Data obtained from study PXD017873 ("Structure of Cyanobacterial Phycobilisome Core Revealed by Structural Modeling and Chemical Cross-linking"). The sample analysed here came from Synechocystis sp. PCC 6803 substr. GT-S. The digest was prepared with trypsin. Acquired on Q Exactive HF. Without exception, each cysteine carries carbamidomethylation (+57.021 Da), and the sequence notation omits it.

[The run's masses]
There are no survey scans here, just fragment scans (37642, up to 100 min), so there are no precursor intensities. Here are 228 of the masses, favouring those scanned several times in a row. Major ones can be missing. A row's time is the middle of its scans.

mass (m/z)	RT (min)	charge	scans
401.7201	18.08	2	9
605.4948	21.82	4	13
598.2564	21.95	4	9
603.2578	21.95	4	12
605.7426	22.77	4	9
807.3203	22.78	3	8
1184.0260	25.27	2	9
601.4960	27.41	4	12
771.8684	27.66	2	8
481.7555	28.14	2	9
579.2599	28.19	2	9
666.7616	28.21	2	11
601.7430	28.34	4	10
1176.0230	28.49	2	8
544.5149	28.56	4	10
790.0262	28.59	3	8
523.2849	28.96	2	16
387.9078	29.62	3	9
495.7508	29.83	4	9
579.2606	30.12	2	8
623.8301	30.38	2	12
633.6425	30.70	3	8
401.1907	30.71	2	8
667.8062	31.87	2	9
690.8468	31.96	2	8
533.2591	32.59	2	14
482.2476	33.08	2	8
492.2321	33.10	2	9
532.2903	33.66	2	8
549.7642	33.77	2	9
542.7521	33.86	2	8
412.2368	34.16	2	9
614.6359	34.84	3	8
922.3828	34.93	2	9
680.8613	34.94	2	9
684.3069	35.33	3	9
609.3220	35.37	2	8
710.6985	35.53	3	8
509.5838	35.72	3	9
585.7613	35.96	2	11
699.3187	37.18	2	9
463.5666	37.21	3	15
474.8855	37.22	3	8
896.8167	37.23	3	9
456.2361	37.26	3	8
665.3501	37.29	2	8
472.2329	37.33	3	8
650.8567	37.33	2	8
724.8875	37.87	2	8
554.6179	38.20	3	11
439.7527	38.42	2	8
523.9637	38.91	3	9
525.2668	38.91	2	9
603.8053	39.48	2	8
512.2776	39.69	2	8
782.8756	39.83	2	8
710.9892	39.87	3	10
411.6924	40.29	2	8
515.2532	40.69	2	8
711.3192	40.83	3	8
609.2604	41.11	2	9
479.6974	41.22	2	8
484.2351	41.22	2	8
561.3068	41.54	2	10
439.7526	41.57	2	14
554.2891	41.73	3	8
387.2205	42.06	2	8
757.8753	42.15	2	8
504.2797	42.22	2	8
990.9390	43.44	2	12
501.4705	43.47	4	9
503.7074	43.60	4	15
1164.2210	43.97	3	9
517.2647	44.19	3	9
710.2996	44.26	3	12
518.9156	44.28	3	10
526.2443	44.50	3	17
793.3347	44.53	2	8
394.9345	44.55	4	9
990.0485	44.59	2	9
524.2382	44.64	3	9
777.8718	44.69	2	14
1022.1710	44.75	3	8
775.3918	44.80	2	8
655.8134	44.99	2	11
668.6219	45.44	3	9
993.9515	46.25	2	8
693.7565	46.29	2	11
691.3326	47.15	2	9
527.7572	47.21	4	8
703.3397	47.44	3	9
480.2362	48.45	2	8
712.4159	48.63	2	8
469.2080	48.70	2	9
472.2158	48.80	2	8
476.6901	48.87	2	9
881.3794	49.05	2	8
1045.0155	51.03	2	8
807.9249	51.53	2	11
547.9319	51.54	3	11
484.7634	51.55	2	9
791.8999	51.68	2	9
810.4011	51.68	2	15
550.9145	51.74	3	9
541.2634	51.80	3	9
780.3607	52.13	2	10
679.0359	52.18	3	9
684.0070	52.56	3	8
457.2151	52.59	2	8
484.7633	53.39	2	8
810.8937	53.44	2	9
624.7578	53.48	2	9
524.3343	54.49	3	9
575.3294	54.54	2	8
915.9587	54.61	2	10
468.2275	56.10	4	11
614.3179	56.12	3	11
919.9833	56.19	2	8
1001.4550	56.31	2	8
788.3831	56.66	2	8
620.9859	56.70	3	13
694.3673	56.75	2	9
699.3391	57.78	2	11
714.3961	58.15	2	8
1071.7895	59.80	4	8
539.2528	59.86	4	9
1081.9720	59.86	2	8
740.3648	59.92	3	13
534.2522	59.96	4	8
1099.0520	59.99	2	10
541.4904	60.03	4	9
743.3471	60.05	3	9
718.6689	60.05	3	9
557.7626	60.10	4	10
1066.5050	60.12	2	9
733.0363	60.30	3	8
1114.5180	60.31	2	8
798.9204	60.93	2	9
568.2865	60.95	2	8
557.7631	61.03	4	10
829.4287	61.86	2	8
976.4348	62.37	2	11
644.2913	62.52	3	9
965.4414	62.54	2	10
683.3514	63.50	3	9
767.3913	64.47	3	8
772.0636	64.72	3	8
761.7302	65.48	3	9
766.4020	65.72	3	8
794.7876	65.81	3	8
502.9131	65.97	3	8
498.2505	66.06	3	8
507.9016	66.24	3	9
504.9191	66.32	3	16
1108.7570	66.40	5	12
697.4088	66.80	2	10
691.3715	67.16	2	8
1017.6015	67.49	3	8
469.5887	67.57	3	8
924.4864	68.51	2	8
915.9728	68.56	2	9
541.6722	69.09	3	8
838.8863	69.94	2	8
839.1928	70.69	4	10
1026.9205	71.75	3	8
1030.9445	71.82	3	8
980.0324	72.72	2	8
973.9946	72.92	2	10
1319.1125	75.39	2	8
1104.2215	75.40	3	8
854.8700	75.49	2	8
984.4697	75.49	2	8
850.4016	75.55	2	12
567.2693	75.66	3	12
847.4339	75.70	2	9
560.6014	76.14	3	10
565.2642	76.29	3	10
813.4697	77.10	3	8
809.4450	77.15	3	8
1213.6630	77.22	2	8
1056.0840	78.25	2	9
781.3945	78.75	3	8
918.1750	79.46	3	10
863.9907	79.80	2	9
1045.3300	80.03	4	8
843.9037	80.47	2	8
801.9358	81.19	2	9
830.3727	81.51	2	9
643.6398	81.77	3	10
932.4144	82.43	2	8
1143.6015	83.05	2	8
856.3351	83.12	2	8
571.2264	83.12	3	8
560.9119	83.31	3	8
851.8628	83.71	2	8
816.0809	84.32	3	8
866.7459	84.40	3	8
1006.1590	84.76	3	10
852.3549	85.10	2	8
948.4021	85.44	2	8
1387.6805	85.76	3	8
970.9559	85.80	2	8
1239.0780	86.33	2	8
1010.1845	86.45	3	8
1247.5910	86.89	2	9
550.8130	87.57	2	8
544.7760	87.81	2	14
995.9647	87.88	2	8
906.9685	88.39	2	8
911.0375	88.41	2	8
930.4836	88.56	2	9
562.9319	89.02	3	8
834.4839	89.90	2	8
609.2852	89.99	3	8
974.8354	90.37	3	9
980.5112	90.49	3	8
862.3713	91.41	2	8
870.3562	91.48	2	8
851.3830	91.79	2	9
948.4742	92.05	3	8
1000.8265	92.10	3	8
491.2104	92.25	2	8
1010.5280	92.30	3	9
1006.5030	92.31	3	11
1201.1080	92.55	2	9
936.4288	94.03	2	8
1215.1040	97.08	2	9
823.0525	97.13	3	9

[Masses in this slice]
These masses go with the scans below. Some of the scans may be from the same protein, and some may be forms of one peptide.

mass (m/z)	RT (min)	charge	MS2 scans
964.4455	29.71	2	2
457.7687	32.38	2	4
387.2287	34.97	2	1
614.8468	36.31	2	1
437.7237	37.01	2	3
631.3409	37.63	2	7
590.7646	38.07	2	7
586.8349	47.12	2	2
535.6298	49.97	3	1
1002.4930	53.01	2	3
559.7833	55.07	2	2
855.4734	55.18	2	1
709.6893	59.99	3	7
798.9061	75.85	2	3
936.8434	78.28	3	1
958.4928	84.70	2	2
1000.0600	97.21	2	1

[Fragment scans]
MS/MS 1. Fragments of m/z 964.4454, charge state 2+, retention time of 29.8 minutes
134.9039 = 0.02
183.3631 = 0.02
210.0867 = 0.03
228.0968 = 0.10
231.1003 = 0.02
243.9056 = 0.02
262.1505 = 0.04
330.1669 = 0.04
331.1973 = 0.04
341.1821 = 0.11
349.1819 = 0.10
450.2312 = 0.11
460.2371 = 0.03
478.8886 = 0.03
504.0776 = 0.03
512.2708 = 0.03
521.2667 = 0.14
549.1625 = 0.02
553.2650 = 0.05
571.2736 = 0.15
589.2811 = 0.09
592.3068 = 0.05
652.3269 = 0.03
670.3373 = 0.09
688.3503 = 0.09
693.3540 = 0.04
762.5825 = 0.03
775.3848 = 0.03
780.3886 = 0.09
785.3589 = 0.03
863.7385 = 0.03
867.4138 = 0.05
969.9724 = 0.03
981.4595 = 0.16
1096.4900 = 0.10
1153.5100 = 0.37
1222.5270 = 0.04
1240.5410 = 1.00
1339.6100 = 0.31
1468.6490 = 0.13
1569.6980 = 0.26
Annotated peaks: 228.10 is b3-H2O | 262.15 is y2 | 330.17 is int TEV | 341.18 is b4-H2O | 349.18 is y3 | 450.23 is y4 | 460.24 is b5 | 521.27 is y5 | 571.27 is b6-H2O | 589.28 is b6 | 592.31 is y6 | 670.34 is b7-H2O | 688.35 is b7 | 693.35 is y7 | 775.38 is b8 | 780.39 is y8 | 785.36 is y16++ | 867.41 is y9 | 981.46 is y10 | 1096.49 is y11 | 1153.51 is y12 | 1222.53 is y13-H2O | 1240.54 is y13 | 1339.61 is y14 | 1468.65 is y15 | 1569.70 is y16
Call: ASSITEVSGDNSSTAATSSR, very high
Protein: GumB protein (gumB, P73198)

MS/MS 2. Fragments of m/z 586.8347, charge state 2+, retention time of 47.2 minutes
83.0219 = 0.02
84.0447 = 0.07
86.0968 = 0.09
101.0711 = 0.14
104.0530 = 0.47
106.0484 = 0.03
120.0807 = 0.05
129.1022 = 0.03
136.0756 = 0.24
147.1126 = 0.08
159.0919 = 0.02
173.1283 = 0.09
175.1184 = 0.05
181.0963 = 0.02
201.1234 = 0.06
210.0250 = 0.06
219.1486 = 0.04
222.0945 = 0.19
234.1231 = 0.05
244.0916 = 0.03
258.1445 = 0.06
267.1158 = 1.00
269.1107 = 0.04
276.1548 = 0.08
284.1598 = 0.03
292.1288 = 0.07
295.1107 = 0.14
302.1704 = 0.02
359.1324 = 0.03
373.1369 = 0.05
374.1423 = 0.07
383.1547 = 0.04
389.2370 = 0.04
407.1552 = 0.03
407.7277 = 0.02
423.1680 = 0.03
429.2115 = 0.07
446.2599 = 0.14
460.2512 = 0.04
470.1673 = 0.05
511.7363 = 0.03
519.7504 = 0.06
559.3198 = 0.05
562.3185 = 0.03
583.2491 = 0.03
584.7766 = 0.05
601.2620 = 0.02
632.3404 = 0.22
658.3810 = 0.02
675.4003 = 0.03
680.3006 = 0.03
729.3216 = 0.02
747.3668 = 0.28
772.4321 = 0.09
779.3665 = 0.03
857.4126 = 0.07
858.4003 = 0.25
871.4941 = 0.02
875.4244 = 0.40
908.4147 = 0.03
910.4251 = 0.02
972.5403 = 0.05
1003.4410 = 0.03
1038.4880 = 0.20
Annotated peaks: 84.04 is imm E-H2O | 86.10 is imm L/I | 173.13 is a2 | 175.12 is y1 | 201.12 is b2 | 284.16 is b3-H2O | 302.17 is b3 | 460.25 is y4 | 559.32 is y5 | 658.38 is y6 | 772.43 is y7 | 871.49 is y8 | 972.54 is y9
Call: SITVNVVGEVR, high
Protein: GumB protein (gumB, P73198)
Probable second peptide in the scan: MYQDWGLEK, 2+, precursor 585.27. Ions: 147.11 is y1 | 276.15 is y2 | 295.11 is b2 | 389.24 is y3 | 423.17 is b3 | 446.26 is y4 | 632.34 is y5 | 747.37 is y6 | 875.42 is y7 | 1038.49 is y8

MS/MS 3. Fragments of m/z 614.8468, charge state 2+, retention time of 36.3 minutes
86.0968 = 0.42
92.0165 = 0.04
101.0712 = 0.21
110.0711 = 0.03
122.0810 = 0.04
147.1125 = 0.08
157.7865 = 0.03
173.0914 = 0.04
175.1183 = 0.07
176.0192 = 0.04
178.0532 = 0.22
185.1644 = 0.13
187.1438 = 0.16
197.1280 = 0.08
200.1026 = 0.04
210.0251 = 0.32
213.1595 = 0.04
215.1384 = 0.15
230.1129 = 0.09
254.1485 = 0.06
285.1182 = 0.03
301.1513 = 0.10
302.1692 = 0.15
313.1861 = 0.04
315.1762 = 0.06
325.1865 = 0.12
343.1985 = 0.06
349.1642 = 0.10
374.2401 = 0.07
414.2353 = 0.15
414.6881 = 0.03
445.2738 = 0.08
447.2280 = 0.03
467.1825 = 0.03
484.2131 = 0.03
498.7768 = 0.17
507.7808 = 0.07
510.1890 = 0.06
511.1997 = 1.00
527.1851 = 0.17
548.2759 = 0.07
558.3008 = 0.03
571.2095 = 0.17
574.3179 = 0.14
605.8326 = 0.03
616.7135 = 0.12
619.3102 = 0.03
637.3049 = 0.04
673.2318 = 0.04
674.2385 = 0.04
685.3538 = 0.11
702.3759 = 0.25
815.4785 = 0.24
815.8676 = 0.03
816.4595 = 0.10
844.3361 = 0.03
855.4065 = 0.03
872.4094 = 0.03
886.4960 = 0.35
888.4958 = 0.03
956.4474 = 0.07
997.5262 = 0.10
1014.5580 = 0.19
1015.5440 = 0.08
Annotated peaks: 86.10 is imm L/I | 101.07 is imm Q | 147.11 is y1 | 187.14 is a2 | 197.13 is b2-H2O | 215.14 is b2 | 301.15 is int TQA | 313.19 is int QAI | 325.19 is b3-H2O | 343.20 is b3 | 374.24 is y4 | 414.24 is b4 | 445.27 is y5 | 498.78 is y10-H2O++ | 507.78 is y10++ | 558.30 is y11++ | 574.32 is y6 | 685.35 is y7-NH3 | 702.38 is y7 | 886.50 is y9 | 997.53 is y10-NH3 | 1014.56 is y10
Call: LTQAIQEAGGIK, very high
Protein: GumB protein (gumB, P73198)

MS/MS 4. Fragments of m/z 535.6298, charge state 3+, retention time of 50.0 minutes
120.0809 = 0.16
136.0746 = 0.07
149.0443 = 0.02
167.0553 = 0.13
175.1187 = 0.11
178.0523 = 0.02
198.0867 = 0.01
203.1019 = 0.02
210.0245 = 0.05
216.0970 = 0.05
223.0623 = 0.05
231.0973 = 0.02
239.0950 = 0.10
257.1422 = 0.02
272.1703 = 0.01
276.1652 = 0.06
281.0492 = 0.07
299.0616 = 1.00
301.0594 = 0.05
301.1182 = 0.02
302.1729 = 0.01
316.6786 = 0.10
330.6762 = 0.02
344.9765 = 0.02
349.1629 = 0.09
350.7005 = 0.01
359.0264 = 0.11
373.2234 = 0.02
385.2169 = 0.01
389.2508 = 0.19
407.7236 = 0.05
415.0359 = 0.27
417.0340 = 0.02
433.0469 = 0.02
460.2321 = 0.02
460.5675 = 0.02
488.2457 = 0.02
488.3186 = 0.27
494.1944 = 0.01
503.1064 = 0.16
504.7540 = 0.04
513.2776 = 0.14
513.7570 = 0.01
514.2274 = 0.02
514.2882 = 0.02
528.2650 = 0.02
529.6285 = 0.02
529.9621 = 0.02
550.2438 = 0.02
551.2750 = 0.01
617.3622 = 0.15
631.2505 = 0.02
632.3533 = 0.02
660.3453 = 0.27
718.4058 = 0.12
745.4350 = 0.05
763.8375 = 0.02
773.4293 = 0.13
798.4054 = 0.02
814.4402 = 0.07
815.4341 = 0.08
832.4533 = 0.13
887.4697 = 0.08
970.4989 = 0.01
Annotated peaks: 120.08 is imm F | 175.12 is y1 | 198.09 is int NT-H2O | 203.10 is int TE-CO | 216.10 is int NT | 231.10 is int TE | 257.14 is b4++ | 276.17 is y2 | 330.68 is b5++ | 350.70 is y6-H2O++ | 389.25 is y3 | 407.72 is y7-H2O++ | 488.32 is y4 | 513.28 is b4 | 529.63 is p-H2O+++ | 529.96 is p-H2O+++ M+1 | 617.36 is y5 | 632.35 is a5 | 660.35 is b5 | 718.41 is y6 | 745.44 is a6 | 773.43 is b6 | 814.44 is y7-H2O | 832.45 is y7 | 887.47 is b7
Call: LRNEFINTEVITR, very high
Protein: Slr1220 protein (slr1220, P73463)

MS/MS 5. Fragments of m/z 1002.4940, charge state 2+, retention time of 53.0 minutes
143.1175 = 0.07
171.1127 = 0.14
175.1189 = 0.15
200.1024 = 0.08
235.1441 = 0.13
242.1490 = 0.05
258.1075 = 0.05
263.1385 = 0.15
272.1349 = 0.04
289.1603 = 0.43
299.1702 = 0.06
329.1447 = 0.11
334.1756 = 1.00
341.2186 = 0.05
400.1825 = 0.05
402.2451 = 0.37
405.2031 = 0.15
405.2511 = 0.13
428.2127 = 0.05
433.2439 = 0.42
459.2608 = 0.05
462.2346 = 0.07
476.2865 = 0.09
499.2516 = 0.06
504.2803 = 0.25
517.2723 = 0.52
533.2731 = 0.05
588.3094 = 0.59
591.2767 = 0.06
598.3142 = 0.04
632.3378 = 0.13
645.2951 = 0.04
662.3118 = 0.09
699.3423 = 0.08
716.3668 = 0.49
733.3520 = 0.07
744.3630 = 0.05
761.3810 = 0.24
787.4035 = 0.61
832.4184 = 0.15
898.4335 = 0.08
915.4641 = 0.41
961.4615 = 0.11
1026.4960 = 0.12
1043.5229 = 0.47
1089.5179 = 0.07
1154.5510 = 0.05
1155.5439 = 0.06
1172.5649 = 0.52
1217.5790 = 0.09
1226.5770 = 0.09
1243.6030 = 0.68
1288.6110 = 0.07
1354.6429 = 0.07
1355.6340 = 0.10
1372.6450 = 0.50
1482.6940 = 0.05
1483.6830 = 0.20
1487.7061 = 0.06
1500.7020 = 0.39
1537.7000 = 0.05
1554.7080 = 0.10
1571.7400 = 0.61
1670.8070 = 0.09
Annotated peaks: 143.12 is a2 | 171.11 is b2 | 175.12 is y1 | 200.10 is int AQ | 235.14 is int VY-CO | 258.11 is int QE | 263.14 is int VY | 272.13 is y2-NH3 | 289.16 is y2 | 299.17 is int VAQ | 329.14 is int AQE | 334.18 is b3 | 400.18 is int AQEA | 402.25 is y3 | 405.25 is a4 | 428.21 is int VAQE | 433.24 is b4 | 462.23 is int YVAQ | 476.29 is a5 | 504.28 is b5 | 517.27 is y4 | 588.31 is y5 | 632.34 is b6 | 699.34 is y6-NH3 | 716.37 is y6 | 761.38 is b7 | 787.40 is y7 | 832.42 is b8 | 898.43 is y8-NH3 | 915.46 is y8 | 961.46 is b9 | 1026.50 is y9-NH3 | 1043.52 is y9 | 1089.52 is b10 | 1154.55 is y10-H2O | 1155.54 is y10-NH3 | 1172.56 is y10 | 1217.58 is b11 | 1226.58 is y11-NH3 | 1243.60 is y11 | 1288.61 is b12 | 1354.64 is y12-H2O | 1372.65 is y12 | 1482.69 is y13-H2O | 1483.68 is y13-NH3 | 1487.71 is b14 | 1500.70 is y13 | 1554.71 is y14-NH3 | 1571.74 is y14 | 1670.81 is y15
Call: AVYVAQEAEQQAQADINR, very high
Protein: Prohibitin (phb, P72754)

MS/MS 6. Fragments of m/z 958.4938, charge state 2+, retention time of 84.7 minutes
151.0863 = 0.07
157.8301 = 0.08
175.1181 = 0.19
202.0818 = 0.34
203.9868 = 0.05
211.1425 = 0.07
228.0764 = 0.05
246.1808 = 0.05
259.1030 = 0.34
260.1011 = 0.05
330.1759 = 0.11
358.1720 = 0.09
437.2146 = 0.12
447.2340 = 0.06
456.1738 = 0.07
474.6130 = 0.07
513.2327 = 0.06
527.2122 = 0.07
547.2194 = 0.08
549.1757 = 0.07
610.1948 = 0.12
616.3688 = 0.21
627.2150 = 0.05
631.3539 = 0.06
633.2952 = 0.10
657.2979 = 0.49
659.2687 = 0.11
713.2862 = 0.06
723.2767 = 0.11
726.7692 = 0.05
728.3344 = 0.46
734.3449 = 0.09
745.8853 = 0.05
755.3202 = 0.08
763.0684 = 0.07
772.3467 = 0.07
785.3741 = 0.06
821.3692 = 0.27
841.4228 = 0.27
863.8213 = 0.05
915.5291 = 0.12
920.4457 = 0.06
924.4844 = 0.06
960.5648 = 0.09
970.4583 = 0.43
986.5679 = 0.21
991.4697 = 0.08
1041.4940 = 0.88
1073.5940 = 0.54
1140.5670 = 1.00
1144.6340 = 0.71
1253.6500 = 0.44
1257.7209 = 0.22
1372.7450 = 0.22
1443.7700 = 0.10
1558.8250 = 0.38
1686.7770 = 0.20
Annotated peaks: 202.08 is b2 | 246.18 is y2 | 259.10 is b3 | 330.18 is a4 | 358.17 is b4 | 456.17 is b5-NH3 | 527.21 is b6-NH3 | 616.37 is y5 | 659.27 is b7 | 755.32 is b8-NH3 | 772.35 is b8 | 915.53 is y7 | 986.57 is y8 | 1073.59 is y9 | 1144.63 is y10 | 1257.72 is y11 | 1372.75 is y12 | 1443.77 is y13
Call: NSGVDADIASAWIQELVK, very high
Protein: Sll1239 protein (sll1239, P74001)

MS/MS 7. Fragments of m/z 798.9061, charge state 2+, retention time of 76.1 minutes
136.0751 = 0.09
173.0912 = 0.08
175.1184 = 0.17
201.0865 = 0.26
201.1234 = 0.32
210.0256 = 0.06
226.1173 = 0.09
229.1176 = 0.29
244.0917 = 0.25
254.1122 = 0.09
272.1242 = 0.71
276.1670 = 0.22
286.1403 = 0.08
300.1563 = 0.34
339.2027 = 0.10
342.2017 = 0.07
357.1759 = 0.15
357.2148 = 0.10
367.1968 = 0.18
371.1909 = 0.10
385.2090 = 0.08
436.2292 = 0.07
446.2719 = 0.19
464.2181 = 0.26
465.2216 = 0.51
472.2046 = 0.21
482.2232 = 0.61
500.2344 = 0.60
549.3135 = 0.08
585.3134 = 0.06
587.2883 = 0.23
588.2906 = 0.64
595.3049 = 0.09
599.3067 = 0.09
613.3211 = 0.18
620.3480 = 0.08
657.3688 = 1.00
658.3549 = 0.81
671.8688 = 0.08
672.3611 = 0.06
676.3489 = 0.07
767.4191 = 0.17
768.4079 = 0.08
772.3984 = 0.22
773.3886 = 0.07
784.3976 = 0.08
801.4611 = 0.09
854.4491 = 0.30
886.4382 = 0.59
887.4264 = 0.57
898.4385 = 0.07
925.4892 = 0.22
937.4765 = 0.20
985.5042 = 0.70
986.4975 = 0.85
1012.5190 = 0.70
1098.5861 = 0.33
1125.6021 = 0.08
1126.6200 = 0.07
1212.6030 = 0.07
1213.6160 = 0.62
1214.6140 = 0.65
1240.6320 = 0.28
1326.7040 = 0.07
Annotated peaks: 175.12 is y1 | 201.12 is a2 | 229.12 is b2 | 357.18 is b3 | 436.23 is y3 | 472.20 is b4 | 549.31 is y4 | 620.35 is y5 | 767.42 is y6 | 854.45 is y7 | 925.49 is y8 | 1012.52 is y9 | 1125.60 is y10 | 1240.63 is y11
Call: DLQDLSASFAINFR, very high
Protein: Prohibitin (phb, P72754)
Probable second peptide in the scan: EAALDIVNDPNGITR, 2+, precursor 799.41. Ions: 201.09 is b2 | 272.12 is b3 | 276.17 is y2 | 385.21 is b4 | 446.27 is y4 | 500.23 is b5 | 613.32 is b6 | 657.37 is y6 | 772.40 is y7 | 886.44 is y8 | 985.50 is y9 | 1098.59 is y10 | 1213.62 is y11 | 1326.70 is y12

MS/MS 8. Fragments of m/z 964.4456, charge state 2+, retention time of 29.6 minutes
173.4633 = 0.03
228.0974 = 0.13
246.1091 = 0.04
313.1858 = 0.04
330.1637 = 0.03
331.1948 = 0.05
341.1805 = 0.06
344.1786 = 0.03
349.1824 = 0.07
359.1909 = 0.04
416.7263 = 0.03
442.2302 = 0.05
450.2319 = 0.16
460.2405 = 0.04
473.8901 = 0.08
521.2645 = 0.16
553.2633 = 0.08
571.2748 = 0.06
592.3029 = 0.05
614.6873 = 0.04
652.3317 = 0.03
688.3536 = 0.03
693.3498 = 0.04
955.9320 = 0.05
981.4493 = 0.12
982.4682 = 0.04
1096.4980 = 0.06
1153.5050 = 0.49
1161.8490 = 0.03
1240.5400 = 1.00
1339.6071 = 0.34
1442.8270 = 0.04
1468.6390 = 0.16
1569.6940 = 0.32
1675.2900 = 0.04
Same precursor as scan 1 and at about the same time. Shared peaks include that scan's y7, y10, y11, y12, y13, y14, y15 and y16.
Annotated peaks: 228.10 is b3-H2O | 246.11 is b3 | 330.16 is int TEV | 331.19 is a4 | 341.18 is b4-H2O | 344.18 is int ITE | 349.18 is y3 | 359.19 is b4 | 442.23 is b5-H2O | 450.23 is y4 | 460.24 is b5 | 521.26 is y5 | 571.27 is b6-H2O | 592.30 is y6 | 688.35 is b7 | 693.35 is y7 | 955.93 is p-NH3++ | 981.45 is y10 | 1096.50 is y11 | 1153.51 is y12 | 1240.54 is y13 | 1339.61 is y14 | 1468.64 is y15 | 1569.69 is y16
Call: ASSITEVSGDNSSTAATSSR, very high
Protein: GumB protein (gumB, P73198)

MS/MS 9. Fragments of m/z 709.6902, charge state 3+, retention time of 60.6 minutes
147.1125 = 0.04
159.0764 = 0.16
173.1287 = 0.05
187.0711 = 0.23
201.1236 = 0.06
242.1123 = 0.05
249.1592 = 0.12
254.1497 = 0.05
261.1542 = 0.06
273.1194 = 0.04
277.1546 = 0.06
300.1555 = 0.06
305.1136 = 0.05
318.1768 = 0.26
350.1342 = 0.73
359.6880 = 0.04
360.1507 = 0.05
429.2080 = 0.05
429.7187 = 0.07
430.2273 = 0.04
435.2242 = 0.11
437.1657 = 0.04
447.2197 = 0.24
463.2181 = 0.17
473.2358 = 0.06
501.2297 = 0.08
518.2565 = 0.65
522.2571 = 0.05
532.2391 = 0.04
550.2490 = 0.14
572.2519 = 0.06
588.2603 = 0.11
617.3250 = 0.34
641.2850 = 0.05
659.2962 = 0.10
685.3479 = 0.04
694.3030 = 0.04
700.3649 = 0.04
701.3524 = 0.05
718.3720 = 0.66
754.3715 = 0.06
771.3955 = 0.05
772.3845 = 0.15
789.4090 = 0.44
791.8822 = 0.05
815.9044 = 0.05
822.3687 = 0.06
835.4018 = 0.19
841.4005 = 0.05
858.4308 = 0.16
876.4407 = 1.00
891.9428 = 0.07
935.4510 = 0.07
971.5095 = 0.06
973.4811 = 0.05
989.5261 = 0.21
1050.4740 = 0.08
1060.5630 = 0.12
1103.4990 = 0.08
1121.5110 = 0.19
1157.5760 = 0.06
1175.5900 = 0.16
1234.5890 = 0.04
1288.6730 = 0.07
Annotated peaks: none
Call: no confident match

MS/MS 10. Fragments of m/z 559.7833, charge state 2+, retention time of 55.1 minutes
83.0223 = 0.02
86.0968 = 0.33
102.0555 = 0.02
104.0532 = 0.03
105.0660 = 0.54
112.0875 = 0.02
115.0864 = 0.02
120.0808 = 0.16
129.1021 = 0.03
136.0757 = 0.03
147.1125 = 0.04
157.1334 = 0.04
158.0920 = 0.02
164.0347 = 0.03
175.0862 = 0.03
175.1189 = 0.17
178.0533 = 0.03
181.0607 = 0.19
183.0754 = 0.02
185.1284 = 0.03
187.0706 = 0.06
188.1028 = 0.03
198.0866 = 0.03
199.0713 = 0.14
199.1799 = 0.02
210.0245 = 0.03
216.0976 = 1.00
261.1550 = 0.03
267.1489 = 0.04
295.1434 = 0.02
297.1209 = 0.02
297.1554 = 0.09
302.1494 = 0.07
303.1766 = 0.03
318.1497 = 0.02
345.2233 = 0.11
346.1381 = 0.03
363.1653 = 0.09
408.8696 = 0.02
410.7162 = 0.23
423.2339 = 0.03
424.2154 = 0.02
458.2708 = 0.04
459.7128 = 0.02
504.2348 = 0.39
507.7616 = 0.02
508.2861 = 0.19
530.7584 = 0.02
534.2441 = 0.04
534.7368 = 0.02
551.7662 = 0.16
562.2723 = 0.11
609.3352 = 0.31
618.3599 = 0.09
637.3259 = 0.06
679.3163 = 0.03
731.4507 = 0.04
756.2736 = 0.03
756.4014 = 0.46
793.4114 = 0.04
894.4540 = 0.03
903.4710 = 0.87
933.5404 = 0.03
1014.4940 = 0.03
Annotated peaks: 86.10 is imm L/I | 112.09 is imm R-NH3 | 120.08 is imm F | 136.08 is imm Y | 158.09 is y1-NH3 | 175.12 is y1 | 188.10 is a2 | 198.09 is b2-H2O | 199.07 is b2-NH3 | 216.10 is b2 | 267.15 is int FF-CO | 295.14 is int FF | 345.22 is y3 | 346.14 is b3-NH3 | 363.17 is b3 | 508.29 is y4 | 609.34 is y5 | 756.40 is y6 | 903.47 is y7 | 1014.49 is y8-NH3
Call: SQFFTYGLR, very high
Protein: Sll1239 protein (sll1239, P74001)

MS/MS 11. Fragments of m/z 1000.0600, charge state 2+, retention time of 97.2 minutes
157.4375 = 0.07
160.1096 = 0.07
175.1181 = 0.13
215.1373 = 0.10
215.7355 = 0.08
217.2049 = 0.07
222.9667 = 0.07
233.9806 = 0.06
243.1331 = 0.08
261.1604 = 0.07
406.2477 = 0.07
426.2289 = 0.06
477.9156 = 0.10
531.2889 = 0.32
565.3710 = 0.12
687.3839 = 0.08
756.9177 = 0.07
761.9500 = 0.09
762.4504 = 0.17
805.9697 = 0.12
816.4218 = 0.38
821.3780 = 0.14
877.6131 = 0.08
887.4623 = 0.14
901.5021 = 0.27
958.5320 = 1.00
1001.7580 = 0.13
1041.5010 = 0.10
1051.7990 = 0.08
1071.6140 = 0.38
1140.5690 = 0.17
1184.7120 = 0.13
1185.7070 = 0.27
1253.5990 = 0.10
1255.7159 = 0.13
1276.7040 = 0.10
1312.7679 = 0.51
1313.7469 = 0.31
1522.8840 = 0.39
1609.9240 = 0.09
Annotated peaks: 175.12 is y1 | 215.14 is a2 | 243.13 is b2 | 261.16 is int LF | 565.37 is int PIGALL | 687.38 is b6 | 761.95 is y16++ | 901.50 is y9 | 958.53 is y10 | 1071.61 is y11 | 1184.71 is y12 | 1255.72 is y13 | 1312.77 is y14 | 1522.88 is y16 | 1609.92 is y17
Call: ELFSPIGALLGGGALSIIDR, very high
Protein: GumB protein (gumB, P73198)

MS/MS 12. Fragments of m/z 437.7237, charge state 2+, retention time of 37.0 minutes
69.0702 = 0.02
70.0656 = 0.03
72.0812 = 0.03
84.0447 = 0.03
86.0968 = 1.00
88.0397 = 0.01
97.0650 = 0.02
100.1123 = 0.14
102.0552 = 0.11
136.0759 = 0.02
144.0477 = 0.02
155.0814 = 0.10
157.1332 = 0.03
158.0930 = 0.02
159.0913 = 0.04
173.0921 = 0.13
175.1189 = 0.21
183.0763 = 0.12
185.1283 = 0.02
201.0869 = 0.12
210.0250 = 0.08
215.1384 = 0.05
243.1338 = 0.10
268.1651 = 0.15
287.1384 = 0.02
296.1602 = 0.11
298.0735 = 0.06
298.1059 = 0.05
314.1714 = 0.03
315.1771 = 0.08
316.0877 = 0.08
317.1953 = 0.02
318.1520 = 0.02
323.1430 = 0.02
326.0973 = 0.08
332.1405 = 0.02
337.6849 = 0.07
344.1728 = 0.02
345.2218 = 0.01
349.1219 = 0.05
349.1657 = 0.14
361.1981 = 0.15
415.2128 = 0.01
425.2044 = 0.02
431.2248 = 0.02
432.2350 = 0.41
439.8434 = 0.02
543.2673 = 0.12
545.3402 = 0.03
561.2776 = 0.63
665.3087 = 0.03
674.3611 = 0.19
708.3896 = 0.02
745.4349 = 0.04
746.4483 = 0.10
Annotated peaks: 84.04 is imm E-H2O | 86.10 is imm L/I | 102.06 is a1 | 157.13 is int AI-CO | 158.09 is y1-NH3 | 159.09 is imm W | 173.09 is a2 | 175.12 is y1 | 183.08 is b2-H2O | 185.13 is int AI | 201.09 is b2 | 215.14 is int IE-CO | 243.13 is int IE | 296.16 is b3-H2O | 314.17 is b3 | 337.68 is y5++ | 344.17 is y2-NH3 | 361.20 is y2 | 415.21 is y3-NH3 | 425.20 is b4-H2O | 432.24 is y3 | 543.27 is y4-H2O | 561.28 is y4 | 674.36 is y5
Call: EAIEAWR, very high
Protein: Prohibitin (phb, P72754)

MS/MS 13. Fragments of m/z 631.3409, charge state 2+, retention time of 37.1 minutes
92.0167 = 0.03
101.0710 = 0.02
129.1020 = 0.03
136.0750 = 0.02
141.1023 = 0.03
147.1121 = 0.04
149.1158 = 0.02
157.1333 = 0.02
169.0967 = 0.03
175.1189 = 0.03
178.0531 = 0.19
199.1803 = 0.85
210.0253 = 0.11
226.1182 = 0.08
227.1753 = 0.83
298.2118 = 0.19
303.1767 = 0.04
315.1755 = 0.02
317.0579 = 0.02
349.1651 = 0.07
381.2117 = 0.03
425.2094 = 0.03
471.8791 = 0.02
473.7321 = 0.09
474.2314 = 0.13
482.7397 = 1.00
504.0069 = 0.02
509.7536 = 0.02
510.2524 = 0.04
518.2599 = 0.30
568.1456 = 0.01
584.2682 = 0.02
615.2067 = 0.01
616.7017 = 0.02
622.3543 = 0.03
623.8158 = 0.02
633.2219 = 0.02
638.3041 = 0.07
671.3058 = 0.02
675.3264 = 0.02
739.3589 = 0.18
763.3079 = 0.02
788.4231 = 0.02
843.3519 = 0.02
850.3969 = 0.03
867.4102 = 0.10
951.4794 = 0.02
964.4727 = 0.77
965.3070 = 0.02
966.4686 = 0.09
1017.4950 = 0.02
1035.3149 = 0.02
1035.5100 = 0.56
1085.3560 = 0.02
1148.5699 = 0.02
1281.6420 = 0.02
Annotated peaks: 101.07 is imm Q | 129.10 is y1-H2O | 141.10 is int AP-CO | 147.11 is y1 | 169.10 is int AP | 199.18 is a2 | 226.12 is int PQ | 227.18 is b2 | 298.21 is b3 | 381.21 is y3 | 425.21 is y7-H2O++ | 473.73 is y8-H2O++ | 474.23 is y8-NH3++ | 482.74 is y8++ | 510.25 is y4 | 518.26 is y9++ | 584.27 is int PQTQE | 638.30 is y5 | 739.36 is y6 | 850.40 is y7-NH3 | 867.41 is y7 | 951.48 is b9-NH3 | 964.47 is y8 | 1017.50 is y9-H2O | 1035.51 is y9
Call: IIAPQTQESFK, very high
Protein: Prohibitin (phb, P72754)

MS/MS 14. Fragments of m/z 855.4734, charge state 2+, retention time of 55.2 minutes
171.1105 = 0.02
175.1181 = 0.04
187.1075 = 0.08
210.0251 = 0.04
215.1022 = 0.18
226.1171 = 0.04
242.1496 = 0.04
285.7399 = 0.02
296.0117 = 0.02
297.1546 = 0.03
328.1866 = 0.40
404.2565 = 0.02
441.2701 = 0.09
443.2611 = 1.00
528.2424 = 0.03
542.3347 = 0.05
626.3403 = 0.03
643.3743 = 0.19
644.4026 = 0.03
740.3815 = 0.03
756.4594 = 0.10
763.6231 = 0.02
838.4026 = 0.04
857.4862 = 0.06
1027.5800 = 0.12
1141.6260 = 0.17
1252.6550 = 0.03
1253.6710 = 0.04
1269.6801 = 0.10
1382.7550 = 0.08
Annotated peaks: 187.11 is a2 | 215.10 is b2 | 226.12 is int PQ | 242.15 is int LQ | 297.15 is int PQA | 328.19 is b3 | 441.27 is b4 | 443.26 is y4 | 542.33 is y5 | 643.37 is y6 | 756.46 is y7 | 838.40 is b8-NH3 | 1027.58 is y10 | 1141.63 is y11 | 1252.66 is y12-NH3 | 1269.68 is y12 | 1382.76 is y13
Call: DVILQNGDVITVPQAK, very high
Protein: GumB protein (gumB, P73198)

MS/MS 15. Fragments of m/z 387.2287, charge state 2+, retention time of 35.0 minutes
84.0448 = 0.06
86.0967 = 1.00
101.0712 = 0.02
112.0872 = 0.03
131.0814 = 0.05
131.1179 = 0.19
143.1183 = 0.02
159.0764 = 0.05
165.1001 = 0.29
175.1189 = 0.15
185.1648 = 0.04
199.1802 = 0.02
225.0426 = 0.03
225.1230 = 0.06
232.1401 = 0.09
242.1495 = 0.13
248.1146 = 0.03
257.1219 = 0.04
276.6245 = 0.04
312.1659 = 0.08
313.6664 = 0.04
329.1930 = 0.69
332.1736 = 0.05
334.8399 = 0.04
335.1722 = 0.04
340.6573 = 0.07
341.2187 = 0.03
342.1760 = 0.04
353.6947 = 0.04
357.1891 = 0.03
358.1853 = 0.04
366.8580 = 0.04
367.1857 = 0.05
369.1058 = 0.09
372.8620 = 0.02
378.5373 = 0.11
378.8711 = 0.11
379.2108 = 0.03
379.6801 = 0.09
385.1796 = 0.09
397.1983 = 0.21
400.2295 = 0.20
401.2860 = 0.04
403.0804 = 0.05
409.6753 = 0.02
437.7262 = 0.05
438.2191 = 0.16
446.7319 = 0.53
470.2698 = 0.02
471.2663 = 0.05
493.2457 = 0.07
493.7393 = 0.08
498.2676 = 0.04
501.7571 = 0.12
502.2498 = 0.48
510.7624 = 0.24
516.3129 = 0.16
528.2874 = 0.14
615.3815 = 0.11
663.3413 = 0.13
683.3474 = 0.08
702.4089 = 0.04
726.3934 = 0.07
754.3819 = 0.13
Annotated peaks: 86.10 is imm L/I | 112.09 is imm R-NH3 | 131.08 is a2 | 159.08 is b2 | 175.12 is y1 | 401.29 is y3 | 516.31 is y4 | 615.38 is y5 | 702.41 is y6
Call: ASVDLIR, very high
Protein: GumB protein (gumB, P73198)

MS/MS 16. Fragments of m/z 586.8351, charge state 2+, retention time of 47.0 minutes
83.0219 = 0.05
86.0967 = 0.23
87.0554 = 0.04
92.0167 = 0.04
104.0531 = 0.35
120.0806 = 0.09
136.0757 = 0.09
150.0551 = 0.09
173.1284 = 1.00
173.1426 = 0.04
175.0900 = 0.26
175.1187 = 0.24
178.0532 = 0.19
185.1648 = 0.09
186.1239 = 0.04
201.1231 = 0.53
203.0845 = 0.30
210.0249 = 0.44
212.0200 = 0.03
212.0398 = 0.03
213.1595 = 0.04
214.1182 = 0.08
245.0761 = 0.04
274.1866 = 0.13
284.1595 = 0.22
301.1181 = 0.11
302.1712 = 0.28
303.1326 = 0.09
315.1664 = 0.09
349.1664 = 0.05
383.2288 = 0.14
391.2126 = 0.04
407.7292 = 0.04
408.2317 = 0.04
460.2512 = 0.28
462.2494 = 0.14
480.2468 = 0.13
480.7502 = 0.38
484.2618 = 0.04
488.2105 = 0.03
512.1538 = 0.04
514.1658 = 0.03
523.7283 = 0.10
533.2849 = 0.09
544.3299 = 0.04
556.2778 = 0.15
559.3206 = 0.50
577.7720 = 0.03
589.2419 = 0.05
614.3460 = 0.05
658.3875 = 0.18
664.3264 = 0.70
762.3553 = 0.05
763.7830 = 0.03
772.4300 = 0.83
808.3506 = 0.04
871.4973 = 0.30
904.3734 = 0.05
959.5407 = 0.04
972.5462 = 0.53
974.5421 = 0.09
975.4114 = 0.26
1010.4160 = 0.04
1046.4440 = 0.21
Same precursor as scan 2 and at about the same time. The peaks in common include scan 2's b3, y1, y4, y5, y6, y7, y8 and y9.
Annotated peaks: 86.10 is imm L/I | 87.06 is imm N | 173.13 is a2 | 175.12 is y1 | 186.12 is int VN-CO | 201.12 is b2 | 214.12 is int VN | 274.19 is y2 | 284.16 is b3-H2O | 302.17 is b3 | 315.17 is int TVN | 383.23 is b4-H2O | 460.25 is y4 | 559.32 is y5 | 614.35 is b6 | 658.39 is y6 | 772.43 is y7 | 871.50 is y8 | 972.55 is y9
Call: SITVNVVGEVR, very high
Protein: GumB protein (gumB, P73198)

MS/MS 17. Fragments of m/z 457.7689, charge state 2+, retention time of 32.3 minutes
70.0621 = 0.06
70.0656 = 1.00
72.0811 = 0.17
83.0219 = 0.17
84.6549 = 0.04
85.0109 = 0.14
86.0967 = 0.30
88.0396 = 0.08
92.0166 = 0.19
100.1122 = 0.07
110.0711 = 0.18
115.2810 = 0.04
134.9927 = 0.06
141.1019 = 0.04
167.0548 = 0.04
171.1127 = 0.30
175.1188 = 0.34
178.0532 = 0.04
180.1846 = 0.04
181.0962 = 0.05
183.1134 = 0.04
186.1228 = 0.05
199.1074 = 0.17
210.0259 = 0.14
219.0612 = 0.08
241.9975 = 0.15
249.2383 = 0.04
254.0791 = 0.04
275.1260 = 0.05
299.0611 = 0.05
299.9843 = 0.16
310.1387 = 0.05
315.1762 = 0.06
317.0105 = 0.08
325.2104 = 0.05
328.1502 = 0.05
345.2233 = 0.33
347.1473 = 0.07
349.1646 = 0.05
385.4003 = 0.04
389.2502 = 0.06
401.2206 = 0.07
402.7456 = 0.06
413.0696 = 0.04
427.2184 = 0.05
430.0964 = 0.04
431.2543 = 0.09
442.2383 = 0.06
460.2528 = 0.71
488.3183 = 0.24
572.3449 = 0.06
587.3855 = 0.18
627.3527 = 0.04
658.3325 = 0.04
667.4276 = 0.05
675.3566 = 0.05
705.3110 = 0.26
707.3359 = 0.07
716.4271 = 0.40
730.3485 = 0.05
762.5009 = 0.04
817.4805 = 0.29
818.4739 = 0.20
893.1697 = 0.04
Annotated peaks: 70.07 is imm P | 72.08 is imm V | 86.10 is imm L/I | 171.11 is a2 | 175.12 is y1 | 181.10 is b2-H2O | 199.11 is b2 | 310.14 is b3-H2O | 328.15 is b3 | 389.25 is y3 | 427.22 is b4 | 488.32 is y4 | 587.39 is y5 | 716.43 is y6 | 817.48 is y7
Call: PTEVVTIR, very high
Protein: Prohibitin (phb, P72754)

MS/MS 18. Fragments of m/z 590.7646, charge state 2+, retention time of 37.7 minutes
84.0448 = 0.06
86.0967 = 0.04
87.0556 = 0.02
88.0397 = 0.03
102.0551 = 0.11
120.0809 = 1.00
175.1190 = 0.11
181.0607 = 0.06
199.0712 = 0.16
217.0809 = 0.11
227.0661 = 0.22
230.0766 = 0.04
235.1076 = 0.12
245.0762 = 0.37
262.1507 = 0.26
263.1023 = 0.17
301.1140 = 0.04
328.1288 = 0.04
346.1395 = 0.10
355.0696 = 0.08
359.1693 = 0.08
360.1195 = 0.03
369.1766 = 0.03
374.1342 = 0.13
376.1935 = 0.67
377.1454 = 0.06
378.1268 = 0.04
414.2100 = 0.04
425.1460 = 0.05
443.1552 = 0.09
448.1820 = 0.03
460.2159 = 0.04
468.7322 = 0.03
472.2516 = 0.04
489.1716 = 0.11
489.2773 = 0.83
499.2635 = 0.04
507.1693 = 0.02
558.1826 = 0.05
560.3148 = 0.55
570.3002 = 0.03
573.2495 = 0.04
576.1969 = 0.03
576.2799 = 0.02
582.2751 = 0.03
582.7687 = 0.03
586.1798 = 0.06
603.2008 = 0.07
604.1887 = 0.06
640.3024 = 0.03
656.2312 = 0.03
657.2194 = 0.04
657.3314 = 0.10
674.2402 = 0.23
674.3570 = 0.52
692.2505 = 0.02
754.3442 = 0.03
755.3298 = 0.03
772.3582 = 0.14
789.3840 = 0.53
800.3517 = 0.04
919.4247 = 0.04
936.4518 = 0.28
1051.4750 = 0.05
Annotated peaks: 84.04 is imm E-H2O | 86.10 is imm L/I | 87.06 is imm N | 88.04 is imm D | 102.06 is a1 | 120.08 is imm F | 175.12 is y1 | 217.08 is a2 | 227.07 is b2-H2O | 230.08 is int DN | 235.11 is int DF-CO | 245.08 is b2 | 262.15 is y2 | 263.10 is int DF | 301.11 is int DNA | 359.17 is y3-NH3 | 374.13 is b3-H2O | 376.19 is y3 | 377.15 is int FDN | 378.13 is int DFD | 448.18 is int FDNA | 460.22 is y8-NH3++ | 468.73 is y8++ | 472.25 is y4-NH3 | 489.28 is y4 | 507.17 is b4 | 560.31 is y5 | 603.20 is b5-H2O | 604.19 is b5-NH3 | 657.33 is y6-NH3 | 674.24 is b6-H2O | 674.36 is y6 | 692.25 is b6 | 772.36 is y7-NH3 | 789.38 is y7 | 919.42 is y8-NH3 | 936.45 is y8 | 1051.48 is y9
Call: EDFDNALNSR, very high
Protein: Prohibitin (phb, P72754)

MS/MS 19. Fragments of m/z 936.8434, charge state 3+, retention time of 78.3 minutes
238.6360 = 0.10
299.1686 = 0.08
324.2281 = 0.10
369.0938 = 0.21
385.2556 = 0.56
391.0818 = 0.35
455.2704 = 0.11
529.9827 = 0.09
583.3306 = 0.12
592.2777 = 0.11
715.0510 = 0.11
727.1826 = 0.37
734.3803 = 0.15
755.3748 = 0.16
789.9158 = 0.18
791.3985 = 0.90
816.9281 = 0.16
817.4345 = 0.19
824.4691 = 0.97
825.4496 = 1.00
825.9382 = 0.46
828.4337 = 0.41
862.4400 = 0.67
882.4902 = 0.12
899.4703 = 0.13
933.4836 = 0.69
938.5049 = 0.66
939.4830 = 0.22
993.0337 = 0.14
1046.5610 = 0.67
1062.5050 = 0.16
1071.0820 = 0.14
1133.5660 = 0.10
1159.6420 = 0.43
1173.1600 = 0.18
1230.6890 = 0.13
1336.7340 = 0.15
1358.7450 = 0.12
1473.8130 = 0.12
Annotated peaks: 299.17 is int GGAI | 385.26 is y3 | 455.27 is b5 | 583.33 is b6 | 734.38 is y6 | 789.92 is b15++ | 791.40 is y7 | 816.93 is b16-NH3++ | 817.43 is b16-NH3++ M+1 | 824.47 is b8 | 825.45 is b16++ | 862.44 is y8 | 933.48 is y9 | 938.50 is b18++ | 993.03 is y19++ | 1046.56 is y10 | 1159.64 is y11 | 1230.69 is y12 | 1336.73 is b13 | 1358.75 is y13
Call: RGGAIQLQPNSTLNQAILAAGSFDPIR, very high
Protein: GumB protein (gumB, P73198)

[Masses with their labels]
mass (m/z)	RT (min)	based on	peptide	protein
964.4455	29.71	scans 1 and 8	ASSITEVSGDNSSTAATSSR	gumB
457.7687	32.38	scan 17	PTEVVTIR	phb
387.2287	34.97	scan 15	ASVDLIR	gumB
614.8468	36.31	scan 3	LTQAIQEAGGIK	gumB
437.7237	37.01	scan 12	EAIEAWR	phb
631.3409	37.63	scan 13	IIAPQTQESFK	phb
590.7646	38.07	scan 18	EDFDNALNSR	phb
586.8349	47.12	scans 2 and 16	SITVNVVGEVR	gumB
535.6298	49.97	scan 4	LRNEFINTEVITR	Slr1220 protein (P73463)
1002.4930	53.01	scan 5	AVYVAQEAEQQAQADINR	phb
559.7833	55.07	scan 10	SQFFTYGLR	Sll1239 protein (P74001)
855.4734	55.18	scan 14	DVILQNGDVITVPQAK	gumB
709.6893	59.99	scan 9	unknown	-
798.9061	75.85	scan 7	DLQDLSASFAINFR	phb
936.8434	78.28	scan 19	RGGAIQLQPNSTLNQAILAAGSFDPIR	gumB
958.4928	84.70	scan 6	NSGVDADIASAWIQELVK	Sll1239 protein (P74001)
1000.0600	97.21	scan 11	ELFSPIGALLGGGALSIIDR	gumB

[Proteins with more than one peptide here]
- Scans 1, 2, 3, 8, 11, 14, 15, 16 and 19: 7 peptides of GumB protein (gumB, P73198). These scans cover residues 273-292, 303-314, 352-367, 386-423, 427-433 and 483-502 of its 504 residues.
- Scans 5, 7, 12, 13, 17 and 18: 6 peptides of Prohibitin (phb, P72754). These scans cover residues 86-99, 102-109, 122-132, 152-161, 200-217 and 244-250 of its 282 residues.
- Scans 6 and 10: 2 peptides of Sll1239 protein (sll1239, P74001). These scans cover residues 98-106 and 114-131 of its 178 residues.